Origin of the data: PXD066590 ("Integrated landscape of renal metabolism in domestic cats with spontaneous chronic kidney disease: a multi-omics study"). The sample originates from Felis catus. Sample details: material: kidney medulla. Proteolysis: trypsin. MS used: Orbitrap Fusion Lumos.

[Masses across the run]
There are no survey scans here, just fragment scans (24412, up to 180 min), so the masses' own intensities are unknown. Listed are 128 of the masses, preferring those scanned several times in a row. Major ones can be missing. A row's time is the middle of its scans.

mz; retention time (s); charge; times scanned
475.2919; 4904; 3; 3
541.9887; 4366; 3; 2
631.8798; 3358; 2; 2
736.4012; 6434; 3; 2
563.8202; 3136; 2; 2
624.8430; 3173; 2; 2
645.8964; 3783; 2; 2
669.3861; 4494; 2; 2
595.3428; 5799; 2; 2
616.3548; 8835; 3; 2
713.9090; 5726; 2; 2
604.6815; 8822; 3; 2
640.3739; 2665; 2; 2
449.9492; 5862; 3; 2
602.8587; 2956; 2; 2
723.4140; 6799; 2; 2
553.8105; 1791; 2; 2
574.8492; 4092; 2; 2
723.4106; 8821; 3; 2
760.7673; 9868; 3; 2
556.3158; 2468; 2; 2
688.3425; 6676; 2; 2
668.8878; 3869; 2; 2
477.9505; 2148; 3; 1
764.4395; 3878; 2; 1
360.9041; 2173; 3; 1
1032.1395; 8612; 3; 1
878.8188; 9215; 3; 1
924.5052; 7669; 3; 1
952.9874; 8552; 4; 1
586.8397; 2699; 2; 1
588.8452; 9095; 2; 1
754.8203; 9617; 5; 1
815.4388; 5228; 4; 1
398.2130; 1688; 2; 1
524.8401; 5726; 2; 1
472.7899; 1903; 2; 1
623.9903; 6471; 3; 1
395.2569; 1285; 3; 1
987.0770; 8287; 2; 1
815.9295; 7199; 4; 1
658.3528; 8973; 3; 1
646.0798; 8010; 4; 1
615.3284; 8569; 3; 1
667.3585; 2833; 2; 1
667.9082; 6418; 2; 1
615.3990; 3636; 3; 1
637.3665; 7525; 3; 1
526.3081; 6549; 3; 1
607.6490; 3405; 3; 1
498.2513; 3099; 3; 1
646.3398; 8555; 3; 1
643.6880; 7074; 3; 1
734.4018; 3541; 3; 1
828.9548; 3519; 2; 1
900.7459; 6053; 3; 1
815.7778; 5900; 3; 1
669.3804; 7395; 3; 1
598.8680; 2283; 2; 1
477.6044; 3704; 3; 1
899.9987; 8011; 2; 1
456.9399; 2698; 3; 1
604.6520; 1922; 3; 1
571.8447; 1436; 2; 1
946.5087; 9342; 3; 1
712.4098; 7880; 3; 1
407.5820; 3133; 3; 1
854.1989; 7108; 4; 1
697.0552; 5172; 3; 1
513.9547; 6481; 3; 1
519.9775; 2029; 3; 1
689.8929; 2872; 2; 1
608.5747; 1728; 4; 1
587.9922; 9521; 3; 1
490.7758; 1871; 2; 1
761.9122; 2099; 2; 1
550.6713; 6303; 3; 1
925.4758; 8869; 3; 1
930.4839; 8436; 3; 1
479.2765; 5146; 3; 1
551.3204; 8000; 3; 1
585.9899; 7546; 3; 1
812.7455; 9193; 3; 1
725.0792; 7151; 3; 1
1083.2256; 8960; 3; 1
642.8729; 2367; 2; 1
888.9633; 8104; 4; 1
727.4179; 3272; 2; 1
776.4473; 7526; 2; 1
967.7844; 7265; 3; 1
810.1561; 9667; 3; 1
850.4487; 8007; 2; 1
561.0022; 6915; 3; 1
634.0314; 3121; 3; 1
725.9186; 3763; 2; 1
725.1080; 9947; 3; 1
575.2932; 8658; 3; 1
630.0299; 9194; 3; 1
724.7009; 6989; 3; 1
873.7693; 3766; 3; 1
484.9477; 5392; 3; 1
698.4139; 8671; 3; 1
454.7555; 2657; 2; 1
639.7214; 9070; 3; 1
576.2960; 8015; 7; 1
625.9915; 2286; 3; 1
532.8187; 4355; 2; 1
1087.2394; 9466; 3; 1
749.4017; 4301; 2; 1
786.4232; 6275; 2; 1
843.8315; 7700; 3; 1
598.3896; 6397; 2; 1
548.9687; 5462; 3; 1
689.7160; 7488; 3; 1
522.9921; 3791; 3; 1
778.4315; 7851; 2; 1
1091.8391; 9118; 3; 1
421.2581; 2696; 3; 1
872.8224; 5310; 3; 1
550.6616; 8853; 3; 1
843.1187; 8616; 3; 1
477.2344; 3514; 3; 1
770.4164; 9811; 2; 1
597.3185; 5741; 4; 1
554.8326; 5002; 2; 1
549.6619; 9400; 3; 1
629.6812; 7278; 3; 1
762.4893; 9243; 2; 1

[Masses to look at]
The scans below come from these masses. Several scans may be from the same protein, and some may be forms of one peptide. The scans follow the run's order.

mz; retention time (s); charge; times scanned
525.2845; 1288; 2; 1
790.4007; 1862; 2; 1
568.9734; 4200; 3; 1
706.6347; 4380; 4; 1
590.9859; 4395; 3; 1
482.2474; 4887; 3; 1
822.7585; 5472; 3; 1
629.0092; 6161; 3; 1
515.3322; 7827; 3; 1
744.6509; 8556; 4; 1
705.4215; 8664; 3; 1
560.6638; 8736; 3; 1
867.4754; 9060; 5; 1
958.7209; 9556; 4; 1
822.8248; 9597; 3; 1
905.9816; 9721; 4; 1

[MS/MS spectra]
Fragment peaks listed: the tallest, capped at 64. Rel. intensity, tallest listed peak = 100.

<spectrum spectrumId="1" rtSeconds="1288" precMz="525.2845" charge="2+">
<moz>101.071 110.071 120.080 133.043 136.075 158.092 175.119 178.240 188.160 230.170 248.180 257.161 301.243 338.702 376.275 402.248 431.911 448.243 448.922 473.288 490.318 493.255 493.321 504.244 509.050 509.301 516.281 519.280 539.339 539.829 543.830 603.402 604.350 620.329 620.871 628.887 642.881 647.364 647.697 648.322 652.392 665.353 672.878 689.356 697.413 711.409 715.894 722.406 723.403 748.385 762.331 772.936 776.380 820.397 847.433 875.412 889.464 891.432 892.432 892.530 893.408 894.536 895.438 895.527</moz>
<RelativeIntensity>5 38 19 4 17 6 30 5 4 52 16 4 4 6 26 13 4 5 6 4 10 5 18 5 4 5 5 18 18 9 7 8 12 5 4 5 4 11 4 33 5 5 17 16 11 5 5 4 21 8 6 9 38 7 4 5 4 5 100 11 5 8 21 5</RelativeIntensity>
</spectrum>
Peptide: (+229.16)-MSAEQVR
P(correct): 0.95
Protein: Secreted phosphoprotein 24 (SPP2, A0ABI8A913)
Identified fragments:
mz,ion
101.071,immonium Q
158.092,y1-NH3
175.119,y1
230.170,intact tag
257.161,y2-NH3
402.248,y3
448.243,b2
516.281,parent-H2O++
519.280,b3
620.329,a4
648.322,b4
689.356,y6
748.385,a5
776.380,b5

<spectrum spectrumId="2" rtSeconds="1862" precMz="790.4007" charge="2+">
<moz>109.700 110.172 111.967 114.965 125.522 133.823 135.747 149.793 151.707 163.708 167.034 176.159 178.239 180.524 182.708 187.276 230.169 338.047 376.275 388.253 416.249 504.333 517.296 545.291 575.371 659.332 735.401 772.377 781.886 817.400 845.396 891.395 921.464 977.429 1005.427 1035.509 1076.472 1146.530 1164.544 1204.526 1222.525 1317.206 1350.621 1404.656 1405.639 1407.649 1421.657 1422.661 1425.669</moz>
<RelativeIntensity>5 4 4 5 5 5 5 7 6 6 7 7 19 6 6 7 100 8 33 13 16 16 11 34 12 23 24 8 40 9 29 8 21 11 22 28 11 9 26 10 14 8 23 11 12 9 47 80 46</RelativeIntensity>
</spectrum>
Peptide: (+229.16)-WENGEC(+57.02)AQK(+229.16)
P(correct): 0.99
Protein: Beta-lactoglobulin (LGB, P02754, Bos taurus), a common contaminant
Identified fragments:
mz,ion
230.169,intact tag
376.275,y1
388.253,a1
416.249,b1
504.333,y2
517.296,a2
545.291,b2
575.371,y3
659.332,b3
735.401,y4
781.886,parent-NH3++
817.400,a5
845.396,b5
921.464,y6
977.429,a6
1005.427,b6
1035.509,y7
1076.472,b7
1146.530,y8-H2O
1164.544,y8
1204.526,b8

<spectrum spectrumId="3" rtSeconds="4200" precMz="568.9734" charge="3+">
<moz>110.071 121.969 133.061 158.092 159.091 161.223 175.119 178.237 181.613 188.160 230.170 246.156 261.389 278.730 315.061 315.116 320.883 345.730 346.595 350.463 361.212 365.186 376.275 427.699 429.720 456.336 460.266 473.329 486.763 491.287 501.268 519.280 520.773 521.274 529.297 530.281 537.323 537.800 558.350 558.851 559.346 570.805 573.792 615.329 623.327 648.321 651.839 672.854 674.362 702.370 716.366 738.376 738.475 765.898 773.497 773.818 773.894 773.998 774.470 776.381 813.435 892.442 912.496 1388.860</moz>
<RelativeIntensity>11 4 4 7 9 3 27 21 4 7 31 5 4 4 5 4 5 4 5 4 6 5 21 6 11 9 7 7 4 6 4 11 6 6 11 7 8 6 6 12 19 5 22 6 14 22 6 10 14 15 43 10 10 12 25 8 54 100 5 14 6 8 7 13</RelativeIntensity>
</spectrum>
Against scan 1, the neutral mass is about 655.34 Da heavier. Shared peaks include that scan's b3, b4, b5 and y1.
Peptide: (+229.16)-MSAEQVRDVWVR
P(correct): 0.99
Protein: Secreted phosphoprotein 24 (SPP2, A0ABI8A913)
Identified fragments:
mz,ion
158.092,y1-NH3
159.091,immonium W
175.119,y1
230.170,intact tag
361.212,b1
460.266,y3
491.287,a3
501.268,b3-H2O
519.280,b3
529.297,y8++
573.792,b8++
623.327,b9++
648.321,b4
672.854,y11++
674.362,y5
716.366,b10++
765.898,b11++
776.381,b5
813.435,y6-NH3
912.496,y7-NH3

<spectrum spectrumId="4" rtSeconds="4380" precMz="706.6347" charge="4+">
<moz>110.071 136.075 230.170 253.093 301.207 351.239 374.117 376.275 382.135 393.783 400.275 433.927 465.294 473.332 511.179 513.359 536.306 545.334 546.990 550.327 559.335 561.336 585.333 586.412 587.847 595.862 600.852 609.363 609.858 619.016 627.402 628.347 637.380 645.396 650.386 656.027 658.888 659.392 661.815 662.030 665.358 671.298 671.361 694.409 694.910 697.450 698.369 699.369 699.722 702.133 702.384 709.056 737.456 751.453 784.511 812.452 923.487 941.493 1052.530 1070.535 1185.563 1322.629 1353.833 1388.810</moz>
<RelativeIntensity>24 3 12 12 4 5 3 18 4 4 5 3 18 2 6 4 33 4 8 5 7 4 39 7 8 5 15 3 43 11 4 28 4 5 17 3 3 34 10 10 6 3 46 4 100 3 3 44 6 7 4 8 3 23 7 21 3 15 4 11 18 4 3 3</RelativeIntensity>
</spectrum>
Peptide: (+229.16)-K(+229.16)NLDSTTVAIHDEEIYC(+57.02)K(+229.16)
P(correct): 0.99
Protein: Cysteine and glycine-rich protein 2 (CSRP2, A0ABI7WVF4)
Identified fragments:
mz,ion
110.071,immonium H
136.075,immonium Y
230.170,intact tag
253.093,internal-HD
351.239,b2++
374.117,internal-DEE
376.275,y1
382.135,internal-HDE
465.294,b4++
511.179,internal-HDEE
536.306,y2
546.990,b11+++
550.327,b6-H2O++
559.335,b6++
585.333,b12+++
600.852,b7-H2O++
609.858,b7++
628.347,b13+++
650.386,b8-H2O++
659.392,b8++
661.815,y8++
671.361,b14+++
694.910,b9++
699.369,y3
702.133,parent-H2O++++
702.384,parent-NH3++++
709.056,b15+++
751.453,b10++
812.452,y4
923.487,y5-H2O
941.493,y5
1052.530,y6-H2O
1070.535,y6
1185.563,y7
1322.629,y8
1388.810,b9
Another precursor seems to contribute: (+229.16)-AVLNPTPIK(+229.16), charge 2, m/z 705.96; its peaks: b2 400.275, b3 513.359, y3 586.412, b4 627.402, y5 784.511

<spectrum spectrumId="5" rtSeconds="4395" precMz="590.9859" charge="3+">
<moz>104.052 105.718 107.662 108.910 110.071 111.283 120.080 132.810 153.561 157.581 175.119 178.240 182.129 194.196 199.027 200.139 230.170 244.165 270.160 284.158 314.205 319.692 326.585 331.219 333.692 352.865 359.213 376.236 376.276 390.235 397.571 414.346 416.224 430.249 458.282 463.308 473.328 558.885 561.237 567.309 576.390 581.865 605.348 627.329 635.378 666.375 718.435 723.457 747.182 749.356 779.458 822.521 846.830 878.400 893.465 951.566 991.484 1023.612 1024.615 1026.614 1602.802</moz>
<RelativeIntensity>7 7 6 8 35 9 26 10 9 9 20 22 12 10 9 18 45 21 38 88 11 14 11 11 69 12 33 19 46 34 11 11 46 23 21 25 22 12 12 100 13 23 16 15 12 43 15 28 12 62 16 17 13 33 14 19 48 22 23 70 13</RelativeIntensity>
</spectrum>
Peptide: (+229.16)-EAHVILEGFEPSGR selected as M+1
P(correct): 0.99
Protein: Phosphatidylinositol-glycan-specific phospholipase D (GPLD1, A0ABI7ZE68)
Identified fragments:
mz,ion
110.071,immonium H
120.080,immonium F
175.119,y1
230.170,intact tag
284.158,b3++
331.219,a1
333.692,b4++
359.213,b1
390.235,b5++
416.224,y4
430.249,b2
567.309,b3
666.375,b4
749.356,y7
779.458,b5
878.400,y8
991.484,y9

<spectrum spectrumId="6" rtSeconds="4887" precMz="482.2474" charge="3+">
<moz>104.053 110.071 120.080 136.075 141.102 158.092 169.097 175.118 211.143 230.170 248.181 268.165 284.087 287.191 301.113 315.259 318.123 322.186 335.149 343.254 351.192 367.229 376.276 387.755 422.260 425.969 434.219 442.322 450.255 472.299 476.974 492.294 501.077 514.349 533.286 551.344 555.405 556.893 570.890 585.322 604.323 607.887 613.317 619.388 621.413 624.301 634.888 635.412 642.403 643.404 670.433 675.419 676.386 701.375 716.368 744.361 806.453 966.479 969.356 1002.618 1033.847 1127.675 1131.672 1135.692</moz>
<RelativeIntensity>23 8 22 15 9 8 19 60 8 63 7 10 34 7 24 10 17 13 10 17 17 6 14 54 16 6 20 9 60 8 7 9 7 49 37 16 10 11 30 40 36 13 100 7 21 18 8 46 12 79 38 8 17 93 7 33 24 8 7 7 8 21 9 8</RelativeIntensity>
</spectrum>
Peptide: (+229.16)-GYYMPAVVC(+57.02)R
P(correct): 0.99
Protein: Secreted phosphoprotein 24 (SPP2, A0ABI8A913)
Identified fragments:
mz,ion
104.053,immonium M
136.075,immonium Y
141.102,internal-PA-CO
158.092,y1-NH3
169.097,internal-PA
175.118,y1
230.170,intact tag
268.165,internal-PAV
287.191,b1
318.123,y2-NH3
335.149,y2
351.192,y6++
422.260,a2
434.219,y3
450.255,b2
533.286,y4
585.322,a3
604.323,y5
613.317,b3
701.375,y6
716.368,a4
744.361,b4

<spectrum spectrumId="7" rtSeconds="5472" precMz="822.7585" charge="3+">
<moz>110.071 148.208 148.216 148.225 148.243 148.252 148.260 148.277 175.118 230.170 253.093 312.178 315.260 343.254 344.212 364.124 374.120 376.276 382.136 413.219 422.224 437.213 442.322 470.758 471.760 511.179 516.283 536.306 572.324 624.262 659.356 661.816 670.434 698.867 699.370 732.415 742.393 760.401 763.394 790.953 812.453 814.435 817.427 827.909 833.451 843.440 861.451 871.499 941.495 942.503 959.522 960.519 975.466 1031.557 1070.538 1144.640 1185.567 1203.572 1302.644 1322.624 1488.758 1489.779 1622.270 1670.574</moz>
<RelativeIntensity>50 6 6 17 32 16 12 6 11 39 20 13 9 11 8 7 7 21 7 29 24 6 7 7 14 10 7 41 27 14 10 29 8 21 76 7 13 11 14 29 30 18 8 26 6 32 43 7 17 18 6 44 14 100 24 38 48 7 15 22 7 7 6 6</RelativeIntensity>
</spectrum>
Against scan 4, this peptide measures about 357.26 Da lighter. The peaks in common include scan 4's y2, y3, y4, y5, y6, y7, y8 and y8++. Shifted by that mass: that scan's b9 to 1031.557 (b8 here).
Peptide: (+229.16)-NLDSTTVAIHDEEIYC(+57.02)K(+229.16)
P(correct): 0.99
Protein: Cysteine and glycine-rich protein 2 (CSRP2, A0ABI7WVF4)
Identified fragments:
mz,ion
110.071,immonium H
230.170,intact tag
253.093,internal-HD
344.212,b1
364.124,internal-HDE-H2O
374.120,internal-DEE
376.276,y1
382.136,internal-HDE
437.213,internal-AIHD
511.179,internal-HDEE
536.306,y2
572.324,b3
659.356,b4
661.816,y8++
698.867,b11++
699.370,y3
742.393,b5-H2O
760.401,b5
763.394,b12++
812.453,y4
827.909,b13++
833.451,a6
843.440,b6-H2O
861.451,b6
941.495,y5
942.503,b7-H2O
960.519,b7
1031.557,b8
1070.538,y6
1144.640,b9
1185.567,y7
1322.624,y8

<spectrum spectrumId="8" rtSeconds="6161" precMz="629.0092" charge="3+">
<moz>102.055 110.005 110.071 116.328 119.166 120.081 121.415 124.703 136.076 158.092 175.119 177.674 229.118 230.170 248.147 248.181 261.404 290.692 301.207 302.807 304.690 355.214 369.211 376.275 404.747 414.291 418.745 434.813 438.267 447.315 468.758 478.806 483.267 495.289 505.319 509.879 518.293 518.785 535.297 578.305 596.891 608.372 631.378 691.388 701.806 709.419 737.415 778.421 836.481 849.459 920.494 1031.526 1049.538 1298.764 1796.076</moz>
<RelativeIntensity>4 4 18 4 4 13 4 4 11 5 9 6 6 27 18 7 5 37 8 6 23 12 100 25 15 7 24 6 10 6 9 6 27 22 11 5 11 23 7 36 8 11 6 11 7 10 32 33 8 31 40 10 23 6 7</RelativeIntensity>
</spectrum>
Peptide: (+229.16)-AHGLEVEAASLGQAFR
P(correct): 0.99
Protein: Haloacid dehalogenase-like hydrolase domain-containing protein 3 (HDHD3, A0ABI7XXH0)
Identified fragments:
mz,ion
102.055,immonium E
110.071,immonium H
120.081,immonium F
158.092,y1-NH3
175.119,y1
229.118,internal-EV
230.170,intact tag
248.147,b3++
301.207,b1
304.690,b4++
369.211,b5++
418.745,b6++
438.267,b2
483.267,b7++
495.289,b3
518.785,b8++
578.305,y5
608.372,b4
691.388,y6
709.419,a5
737.415,b5
778.421,y7
836.481,b6
849.459,y8
920.494,y9
1031.526,y10-H2O
1049.538,y10

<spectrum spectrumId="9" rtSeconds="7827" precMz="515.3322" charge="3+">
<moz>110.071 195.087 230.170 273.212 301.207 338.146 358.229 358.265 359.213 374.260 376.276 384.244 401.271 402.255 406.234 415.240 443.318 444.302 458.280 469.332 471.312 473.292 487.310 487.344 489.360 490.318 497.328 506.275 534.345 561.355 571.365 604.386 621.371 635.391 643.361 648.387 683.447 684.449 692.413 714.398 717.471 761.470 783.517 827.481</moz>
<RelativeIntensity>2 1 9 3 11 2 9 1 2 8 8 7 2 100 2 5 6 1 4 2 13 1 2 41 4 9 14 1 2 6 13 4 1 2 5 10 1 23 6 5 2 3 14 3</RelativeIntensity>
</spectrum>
Peptide: (+229.16)-EVLLVLSANK(+229.16)
P(correct): 0.99
Protein: Endoglin (ENG, A0ABI8ALR9)
Identified fragments:
mz,ion
230.170,intact tag
358.265,y1-H2O
359.213,b1
376.276,y1
458.280,b2
473.292,y2-NH3
487.310,y7++
490.318,y2
561.355,y3
571.365,b3
648.387,y4
684.449,b4
761.470,y5
783.517,b5

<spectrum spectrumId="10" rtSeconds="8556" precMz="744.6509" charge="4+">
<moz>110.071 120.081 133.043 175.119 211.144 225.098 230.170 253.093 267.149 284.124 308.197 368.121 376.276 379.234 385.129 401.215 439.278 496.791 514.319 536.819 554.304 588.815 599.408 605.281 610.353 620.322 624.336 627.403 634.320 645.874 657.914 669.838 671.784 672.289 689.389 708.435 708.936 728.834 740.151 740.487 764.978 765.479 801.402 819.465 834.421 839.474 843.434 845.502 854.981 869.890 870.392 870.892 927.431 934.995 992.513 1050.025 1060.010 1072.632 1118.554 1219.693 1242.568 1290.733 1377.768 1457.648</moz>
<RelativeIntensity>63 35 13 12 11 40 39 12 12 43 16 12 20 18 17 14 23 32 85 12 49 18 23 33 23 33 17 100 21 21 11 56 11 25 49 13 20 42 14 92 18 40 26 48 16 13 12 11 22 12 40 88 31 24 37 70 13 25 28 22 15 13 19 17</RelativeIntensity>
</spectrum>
Peptide: (+229.16)-VANILHDDC(+57.02)AFLSAFGAVSK(+229.16)PER
P(correct): 0.99
Protein: Endoplasmic reticulum protein 44 (ERP44, A0ABI7X669)
Identified fragments:
mz,ion
110.071,immonium H
120.081,immonium F
133.043,immonium C(cam)
175.119,y1
225.098,internal-HD-CO
230.170,intact tag
253.093,internal-HD
368.121,internal-HDD
401.215,y3
439.278,b6++
496.791,b7++
514.319,b3
536.819,y8++
554.304,b8++
599.408,a4
610.353,y9++
627.403,b4
634.320,b9++
645.874,y10++
669.838,b10++
689.389,y11++
740.151,parent-H2O++++
740.487,b5
819.465,y13++
834.421,b13-H2O++
843.434,b13++
845.502,y5
854.981,y14++
934.995,y15++
992.513,y16++
1050.025,y17++
1072.632,y8
1118.554,y18++
1219.693,y9
1290.733,y10
1377.768,y11

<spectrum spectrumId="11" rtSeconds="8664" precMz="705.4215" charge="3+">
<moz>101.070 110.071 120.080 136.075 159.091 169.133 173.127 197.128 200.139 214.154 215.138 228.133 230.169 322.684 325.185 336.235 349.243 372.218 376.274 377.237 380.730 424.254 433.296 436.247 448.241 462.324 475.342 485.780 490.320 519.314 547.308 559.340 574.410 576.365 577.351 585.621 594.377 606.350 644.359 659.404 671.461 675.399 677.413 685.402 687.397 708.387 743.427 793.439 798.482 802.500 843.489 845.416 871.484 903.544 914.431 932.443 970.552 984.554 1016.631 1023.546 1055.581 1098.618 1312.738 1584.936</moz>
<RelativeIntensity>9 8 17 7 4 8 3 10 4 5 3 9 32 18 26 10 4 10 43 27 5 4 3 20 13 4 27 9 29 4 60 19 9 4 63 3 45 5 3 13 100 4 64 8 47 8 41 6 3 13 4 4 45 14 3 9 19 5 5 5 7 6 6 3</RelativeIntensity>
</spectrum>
Peptide: (+229.16)-SMVPVQVQLTMPVVK(+229.16)
P(correct): 0.99
Protein: RCC1-like domain-containing protein (RCC1, A0ABI7ZWZ1)
Identified fragments:
mz,ion
101.070,immonium Q
169.133,internal-VP-CO
197.128,internal-VP
200.139,internal-VQ-CO
215.138,internal-LT
228.133,internal-VQ
230.169,intact tag
325.185,internal-PVQ
336.235,y4++
376.274,y1
424.254,internal-VPVQ
448.241,b2
475.342,y2
519.314,a3
547.308,b3
574.410,y3
644.359,b4
671.461,y4
743.427,b5
802.500,y5
843.489,a6
871.484,b6
903.544,y6
970.552,b7
1016.631,y7
1098.618,b8
1312.738,b10

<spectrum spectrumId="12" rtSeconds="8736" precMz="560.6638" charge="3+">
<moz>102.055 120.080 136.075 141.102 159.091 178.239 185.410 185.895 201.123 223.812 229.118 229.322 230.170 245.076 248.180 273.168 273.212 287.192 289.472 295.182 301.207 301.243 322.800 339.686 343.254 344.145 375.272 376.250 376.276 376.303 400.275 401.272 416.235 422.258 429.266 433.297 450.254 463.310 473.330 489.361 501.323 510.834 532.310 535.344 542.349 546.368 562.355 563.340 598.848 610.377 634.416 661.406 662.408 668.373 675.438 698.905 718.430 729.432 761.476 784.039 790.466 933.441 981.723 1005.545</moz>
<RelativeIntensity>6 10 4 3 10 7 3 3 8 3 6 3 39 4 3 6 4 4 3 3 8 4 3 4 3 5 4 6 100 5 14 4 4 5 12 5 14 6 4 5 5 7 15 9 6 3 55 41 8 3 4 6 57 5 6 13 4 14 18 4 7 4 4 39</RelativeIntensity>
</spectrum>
Peptide: (+229.16)-GYIVVEDLWK(+229.16)
P(correct): 0.99
Protein: MICOS complex subunit (APOO, A0ABI7VXA9)
Identified fragments:
mz,ion
102.055,immonium E
136.075,immonium Y
159.091,immonium W
201.123,internal-VE-CO
229.118,internal-VE
230.170,intact tag
245.076,internal-ED
273.168,y2-NH3++
287.192,b1
344.145,internal-VED
376.276,y1
422.258,a2
450.254,b2
535.344,a3
562.355,y2
563.340,b3
634.416,a4
662.408,b4
675.438,y3
761.476,b5
790.466,y4
1005.545,b7

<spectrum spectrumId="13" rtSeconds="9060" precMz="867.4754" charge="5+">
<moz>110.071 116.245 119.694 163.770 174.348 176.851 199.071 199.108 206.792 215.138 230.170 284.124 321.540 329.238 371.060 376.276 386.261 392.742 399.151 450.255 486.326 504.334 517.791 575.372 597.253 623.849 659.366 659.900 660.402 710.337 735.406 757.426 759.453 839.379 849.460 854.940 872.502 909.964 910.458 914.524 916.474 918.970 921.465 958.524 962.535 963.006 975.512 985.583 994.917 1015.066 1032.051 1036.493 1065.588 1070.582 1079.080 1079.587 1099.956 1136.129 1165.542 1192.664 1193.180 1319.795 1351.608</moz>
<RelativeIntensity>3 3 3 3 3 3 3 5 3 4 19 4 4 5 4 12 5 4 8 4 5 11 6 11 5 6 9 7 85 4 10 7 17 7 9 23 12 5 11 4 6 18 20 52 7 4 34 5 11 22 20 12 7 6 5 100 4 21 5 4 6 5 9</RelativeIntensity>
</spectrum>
Against scan 2, this peptide measures about 2753.55 Da heavier. Shared peaks include scan 2's y1, y2, y3, y4 and y6.
Peptide: (+229.16)-VYVEELK(+229.16)PTPEGDLEILLQK(+229.16)WEN(+0.98)GEC(+57.02)AQK(+229.16)
P(correct): 0.99
Protein: Beta-lactoglobulin (LGB, P02754, Bos taurus), a common contaminant
Identified fragments:
mz,ion
199.108,internal-PT
230.170,intact tag
284.124,internal-PEG
329.238,b1
376.276,y1
399.151,internal-PEGD
486.326,y2-H2O
504.334,y2
575.372,y3
597.253,internal-PTPEGD
660.402,b7++
735.406,y4
759.453,b9++
849.460,b5
854.940,y10++
872.502,b11++
909.964,y11-H2O++
910.458,y11-NH3++
918.970,y11++
921.465,y6
958.524,b13++
962.535,b6
975.512,y12++
994.917,b20+++
1015.066,b14++
1032.051,y13++
1036.493,y7
1070.582,b15-H2O++
1079.587,b15++
1099.956,b22+++
1136.129,b16++
1165.542,y8
1192.664,b17++
1319.795,b7
1351.608,y9

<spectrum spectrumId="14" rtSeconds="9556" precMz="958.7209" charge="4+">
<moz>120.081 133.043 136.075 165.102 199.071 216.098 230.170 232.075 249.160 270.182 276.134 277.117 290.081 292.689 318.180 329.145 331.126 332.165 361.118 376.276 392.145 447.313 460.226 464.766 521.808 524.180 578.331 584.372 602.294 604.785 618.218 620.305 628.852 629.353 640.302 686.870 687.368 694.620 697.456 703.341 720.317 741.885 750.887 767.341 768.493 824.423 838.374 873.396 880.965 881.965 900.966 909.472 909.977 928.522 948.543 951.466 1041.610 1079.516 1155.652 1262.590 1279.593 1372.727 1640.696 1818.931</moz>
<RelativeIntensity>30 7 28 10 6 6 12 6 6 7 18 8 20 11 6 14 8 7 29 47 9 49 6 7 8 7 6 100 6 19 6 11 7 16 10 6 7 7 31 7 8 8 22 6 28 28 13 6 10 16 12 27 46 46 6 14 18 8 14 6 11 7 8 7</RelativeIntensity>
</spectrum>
Peptide: FQSSAVM(+15.99)ALQEAC(+57.02)EAYLVGLFEDTNLC(+57.02)AIHAK(+229.16)
P(correct): 0.99
Protein: Core Histone H2A/H2B/H3 domain-containing protein (A0ABI7YTW4)
Identified fragments:
mz,ion
120.081,immonium F
133.043,immonium C(cam)
136.075,immonium Y
216.098,internal-QS
230.170,intact tag
232.075,internal-AC(+57.02)
270.182,internal-LVG
276.134,b2
277.117,internal-FE
290.081,internal-C(+57.02)E
292.689,y3++
318.180,internal-GLF
329.145,internal-QEA
331.126,internal-DTN
332.165,internal-M(+15.99)AL
361.118,internal-EAC(+57.02)
376.276,y1
392.145,internal-FED
447.313,y2
460.226,internal-M(+15.99)ALQ
464.766,y6++
524.180,internal-C(+57.02)EAY
578.331,y8++
584.372,y3
602.294,b6-H2O
620.305,b6
628.852,y9++
697.456,y4
703.341,b7-CH4SO
741.885,y11-H2O++
750.887,y11++
767.341,b7
768.493,y5
824.423,y12++
838.374,b8
880.965,y13++
900.966,y14-NH3++
909.472,y14++
909.977,y14++ M+1
928.522,y6
951.466,b9
1041.610,y7
1079.516,b10
1155.652,y8
1279.593,b12

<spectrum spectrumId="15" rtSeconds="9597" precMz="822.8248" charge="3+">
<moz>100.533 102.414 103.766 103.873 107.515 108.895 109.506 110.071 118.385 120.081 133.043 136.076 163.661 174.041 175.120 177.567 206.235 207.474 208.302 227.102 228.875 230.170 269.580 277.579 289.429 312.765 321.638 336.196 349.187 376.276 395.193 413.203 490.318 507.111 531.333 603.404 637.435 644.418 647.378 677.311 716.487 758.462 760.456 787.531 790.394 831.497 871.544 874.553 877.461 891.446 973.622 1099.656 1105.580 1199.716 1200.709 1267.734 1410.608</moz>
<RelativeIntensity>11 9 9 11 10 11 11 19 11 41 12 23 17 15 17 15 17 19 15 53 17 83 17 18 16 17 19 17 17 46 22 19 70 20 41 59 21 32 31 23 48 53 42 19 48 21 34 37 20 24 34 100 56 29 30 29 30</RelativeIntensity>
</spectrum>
Peptide: (+229.16)-STIINLLDPAPEVSALINK(+229.16)
P(correct): 0.99
Protein: 1-phosphatidylinositol 4-kinase (PI4KA, A0ABI8ADM1)
Identified fragments:
mz,ion
230.170,intact tag
376.276,y1
395.193,internal-PAPE
413.203,internal-PEVS
490.318,y2
531.333,b3
603.404,y3
644.418,b4
716.487,y4
758.462,b5
787.531,y5
871.544,b6
874.553,y6
973.622,y7
1099.656,b8
1199.716,y9
1267.734,b10

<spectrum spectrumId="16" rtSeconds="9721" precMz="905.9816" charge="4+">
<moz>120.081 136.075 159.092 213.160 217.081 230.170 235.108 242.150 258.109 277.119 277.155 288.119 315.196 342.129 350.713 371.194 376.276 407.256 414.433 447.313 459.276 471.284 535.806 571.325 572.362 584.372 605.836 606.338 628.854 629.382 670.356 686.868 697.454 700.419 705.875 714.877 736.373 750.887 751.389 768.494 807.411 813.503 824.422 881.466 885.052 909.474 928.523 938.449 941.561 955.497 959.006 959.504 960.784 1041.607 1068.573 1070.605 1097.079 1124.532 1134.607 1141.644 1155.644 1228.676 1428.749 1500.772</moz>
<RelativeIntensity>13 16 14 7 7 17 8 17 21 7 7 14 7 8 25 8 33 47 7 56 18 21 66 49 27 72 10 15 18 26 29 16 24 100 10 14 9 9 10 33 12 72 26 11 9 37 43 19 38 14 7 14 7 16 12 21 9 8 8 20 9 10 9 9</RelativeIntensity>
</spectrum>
Peptide: (+229.16)-SAAIGALQEASEAYLVGLFEDTNLC(+57.02)AIHAK(+229.16)
P(correct): 0.99
Protein: a variant or close relative of Core Histone H2A/H2B/H3 domain-containing protein (A0ABI7YTW4)
Identified fragments:
mz,ion
120.081,immonium F
136.075,immonium Y
213.160,internal-LV
217.081,internal-SE
230.170,intact tag
235.108,internal-AY
242.150,internal-LQ
258.109,internal-QE
277.119,internal-FE
277.155,internal-YL
288.119,internal-EAS
371.194,internal-LQE
376.276,y1
447.313,y2
459.276,b3
572.362,b4
584.372,y3
628.854,y9++
629.382,b5
697.454,y4
700.419,b6
750.887,y11++
751.389,y11++ M+1
768.494,y5
813.503,b7
824.422,y12++
909.474,y14++
928.523,y6
941.561,b8
959.006,y15++
959.504,y15++ M+1
1041.607,y7
1070.605,b9
1097.079,y17++
1141.644,b10
1155.644,y8
1228.676,b11
1428.749,b13
1500.772,y11

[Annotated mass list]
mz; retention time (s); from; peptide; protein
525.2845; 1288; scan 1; (+229.16)-MSAEQVR; SPP2
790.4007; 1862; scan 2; (+229.16)-WENGEC(+57.02)AQK(+229.16); LGB of Bos taurus, a contaminant
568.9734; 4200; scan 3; (+229.16)-MSAEQVRDVWVR; SPP2
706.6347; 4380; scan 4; (+229.16)-K(+229.16)NLDSTTVAIHDEEIYC(+57.02)K(+229.16); CSRP2
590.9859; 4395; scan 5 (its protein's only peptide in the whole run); (+229.16)-EAHVILEGFEPSGR selected as M+1; GPLD1 (rests on one peptide)
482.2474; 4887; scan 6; (+229.16)-GYYMPAVVC(+57.02)R; SPP2
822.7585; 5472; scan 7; (+229.16)-NLDSTTVAIHDEEIYC(+57.02)K(+229.16); CSRP2
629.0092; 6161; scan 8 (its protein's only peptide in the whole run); (+229.16)-AHGLEVEAASLGQAFR; HDHD3 (rests on one peptide)
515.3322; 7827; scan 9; (+229.16)-EVLLVLSANK(+229.16); ENG
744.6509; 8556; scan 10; (+229.16)-VANILHDDC(+57.02)AFLSAFGAVSK(+229.16)PER; ERP44
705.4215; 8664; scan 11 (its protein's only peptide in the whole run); (+229.16)-SMVPVQVQLTMPVVK(+229.16); RCC1 (rests on one peptide)
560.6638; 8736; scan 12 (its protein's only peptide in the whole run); (+229.16)-GYIVVEDLWK(+229.16); APOO (rests on one peptide)
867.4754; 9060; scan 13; (+229.16)-VYVEELK(+229.16)PTPEGDLEILLQK(+229.16)WEN(+0.98)GEC(+57.02)AQK(+229.16); LGB of Bos taurus, a contaminant
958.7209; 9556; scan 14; FQSSAVM(+15.99)ALQEAC(+57.02)EAYLVGLFEDTNLC(+57.02)AIHAK(+229.16); Core Histone H2A/H2B/H3 domain-containing protein (A0ABI7YTW4)
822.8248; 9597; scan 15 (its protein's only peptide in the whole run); (+229.16)-STIINLLDPAPEVSALINK(+229.16); PI4KA (rests on one peptide)
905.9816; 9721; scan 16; (+229.16)-SAAIGALQEASEAYLVGLFEDTNLC(+57.02)AIHAK(+229.16); a variant or close relative of Core Histone H2A/H2B/H3 domain-containing protein (A0ABI7YTW4)

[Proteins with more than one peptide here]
- Scans 1, 3 and 6: 3 peptides of Secreted phosphoprotein 24 (SPP2, A0ABI8A913). These scans cover residues 142-151 and 156-167 of its 243 residues.
- Scans 2 and 13: 2 peptides of Beta-lactoglobulin (LGB, P02754, Bos taurus), a common contaminant. These scans cover residues 57-85 of its 178 residues.
- Scans 4 and 7: 2 peptides of Cysteine and glycine-rich protein 2 (CSRP2, A0ABI7WVF4). These scans cover residues 54-71 of its 205 residues.
- Scans 14 and 16: 2 peptides of Core Histone H2A/H2B/H3 domain-containing protein (A0ABI7YTW4) or of its close relatives.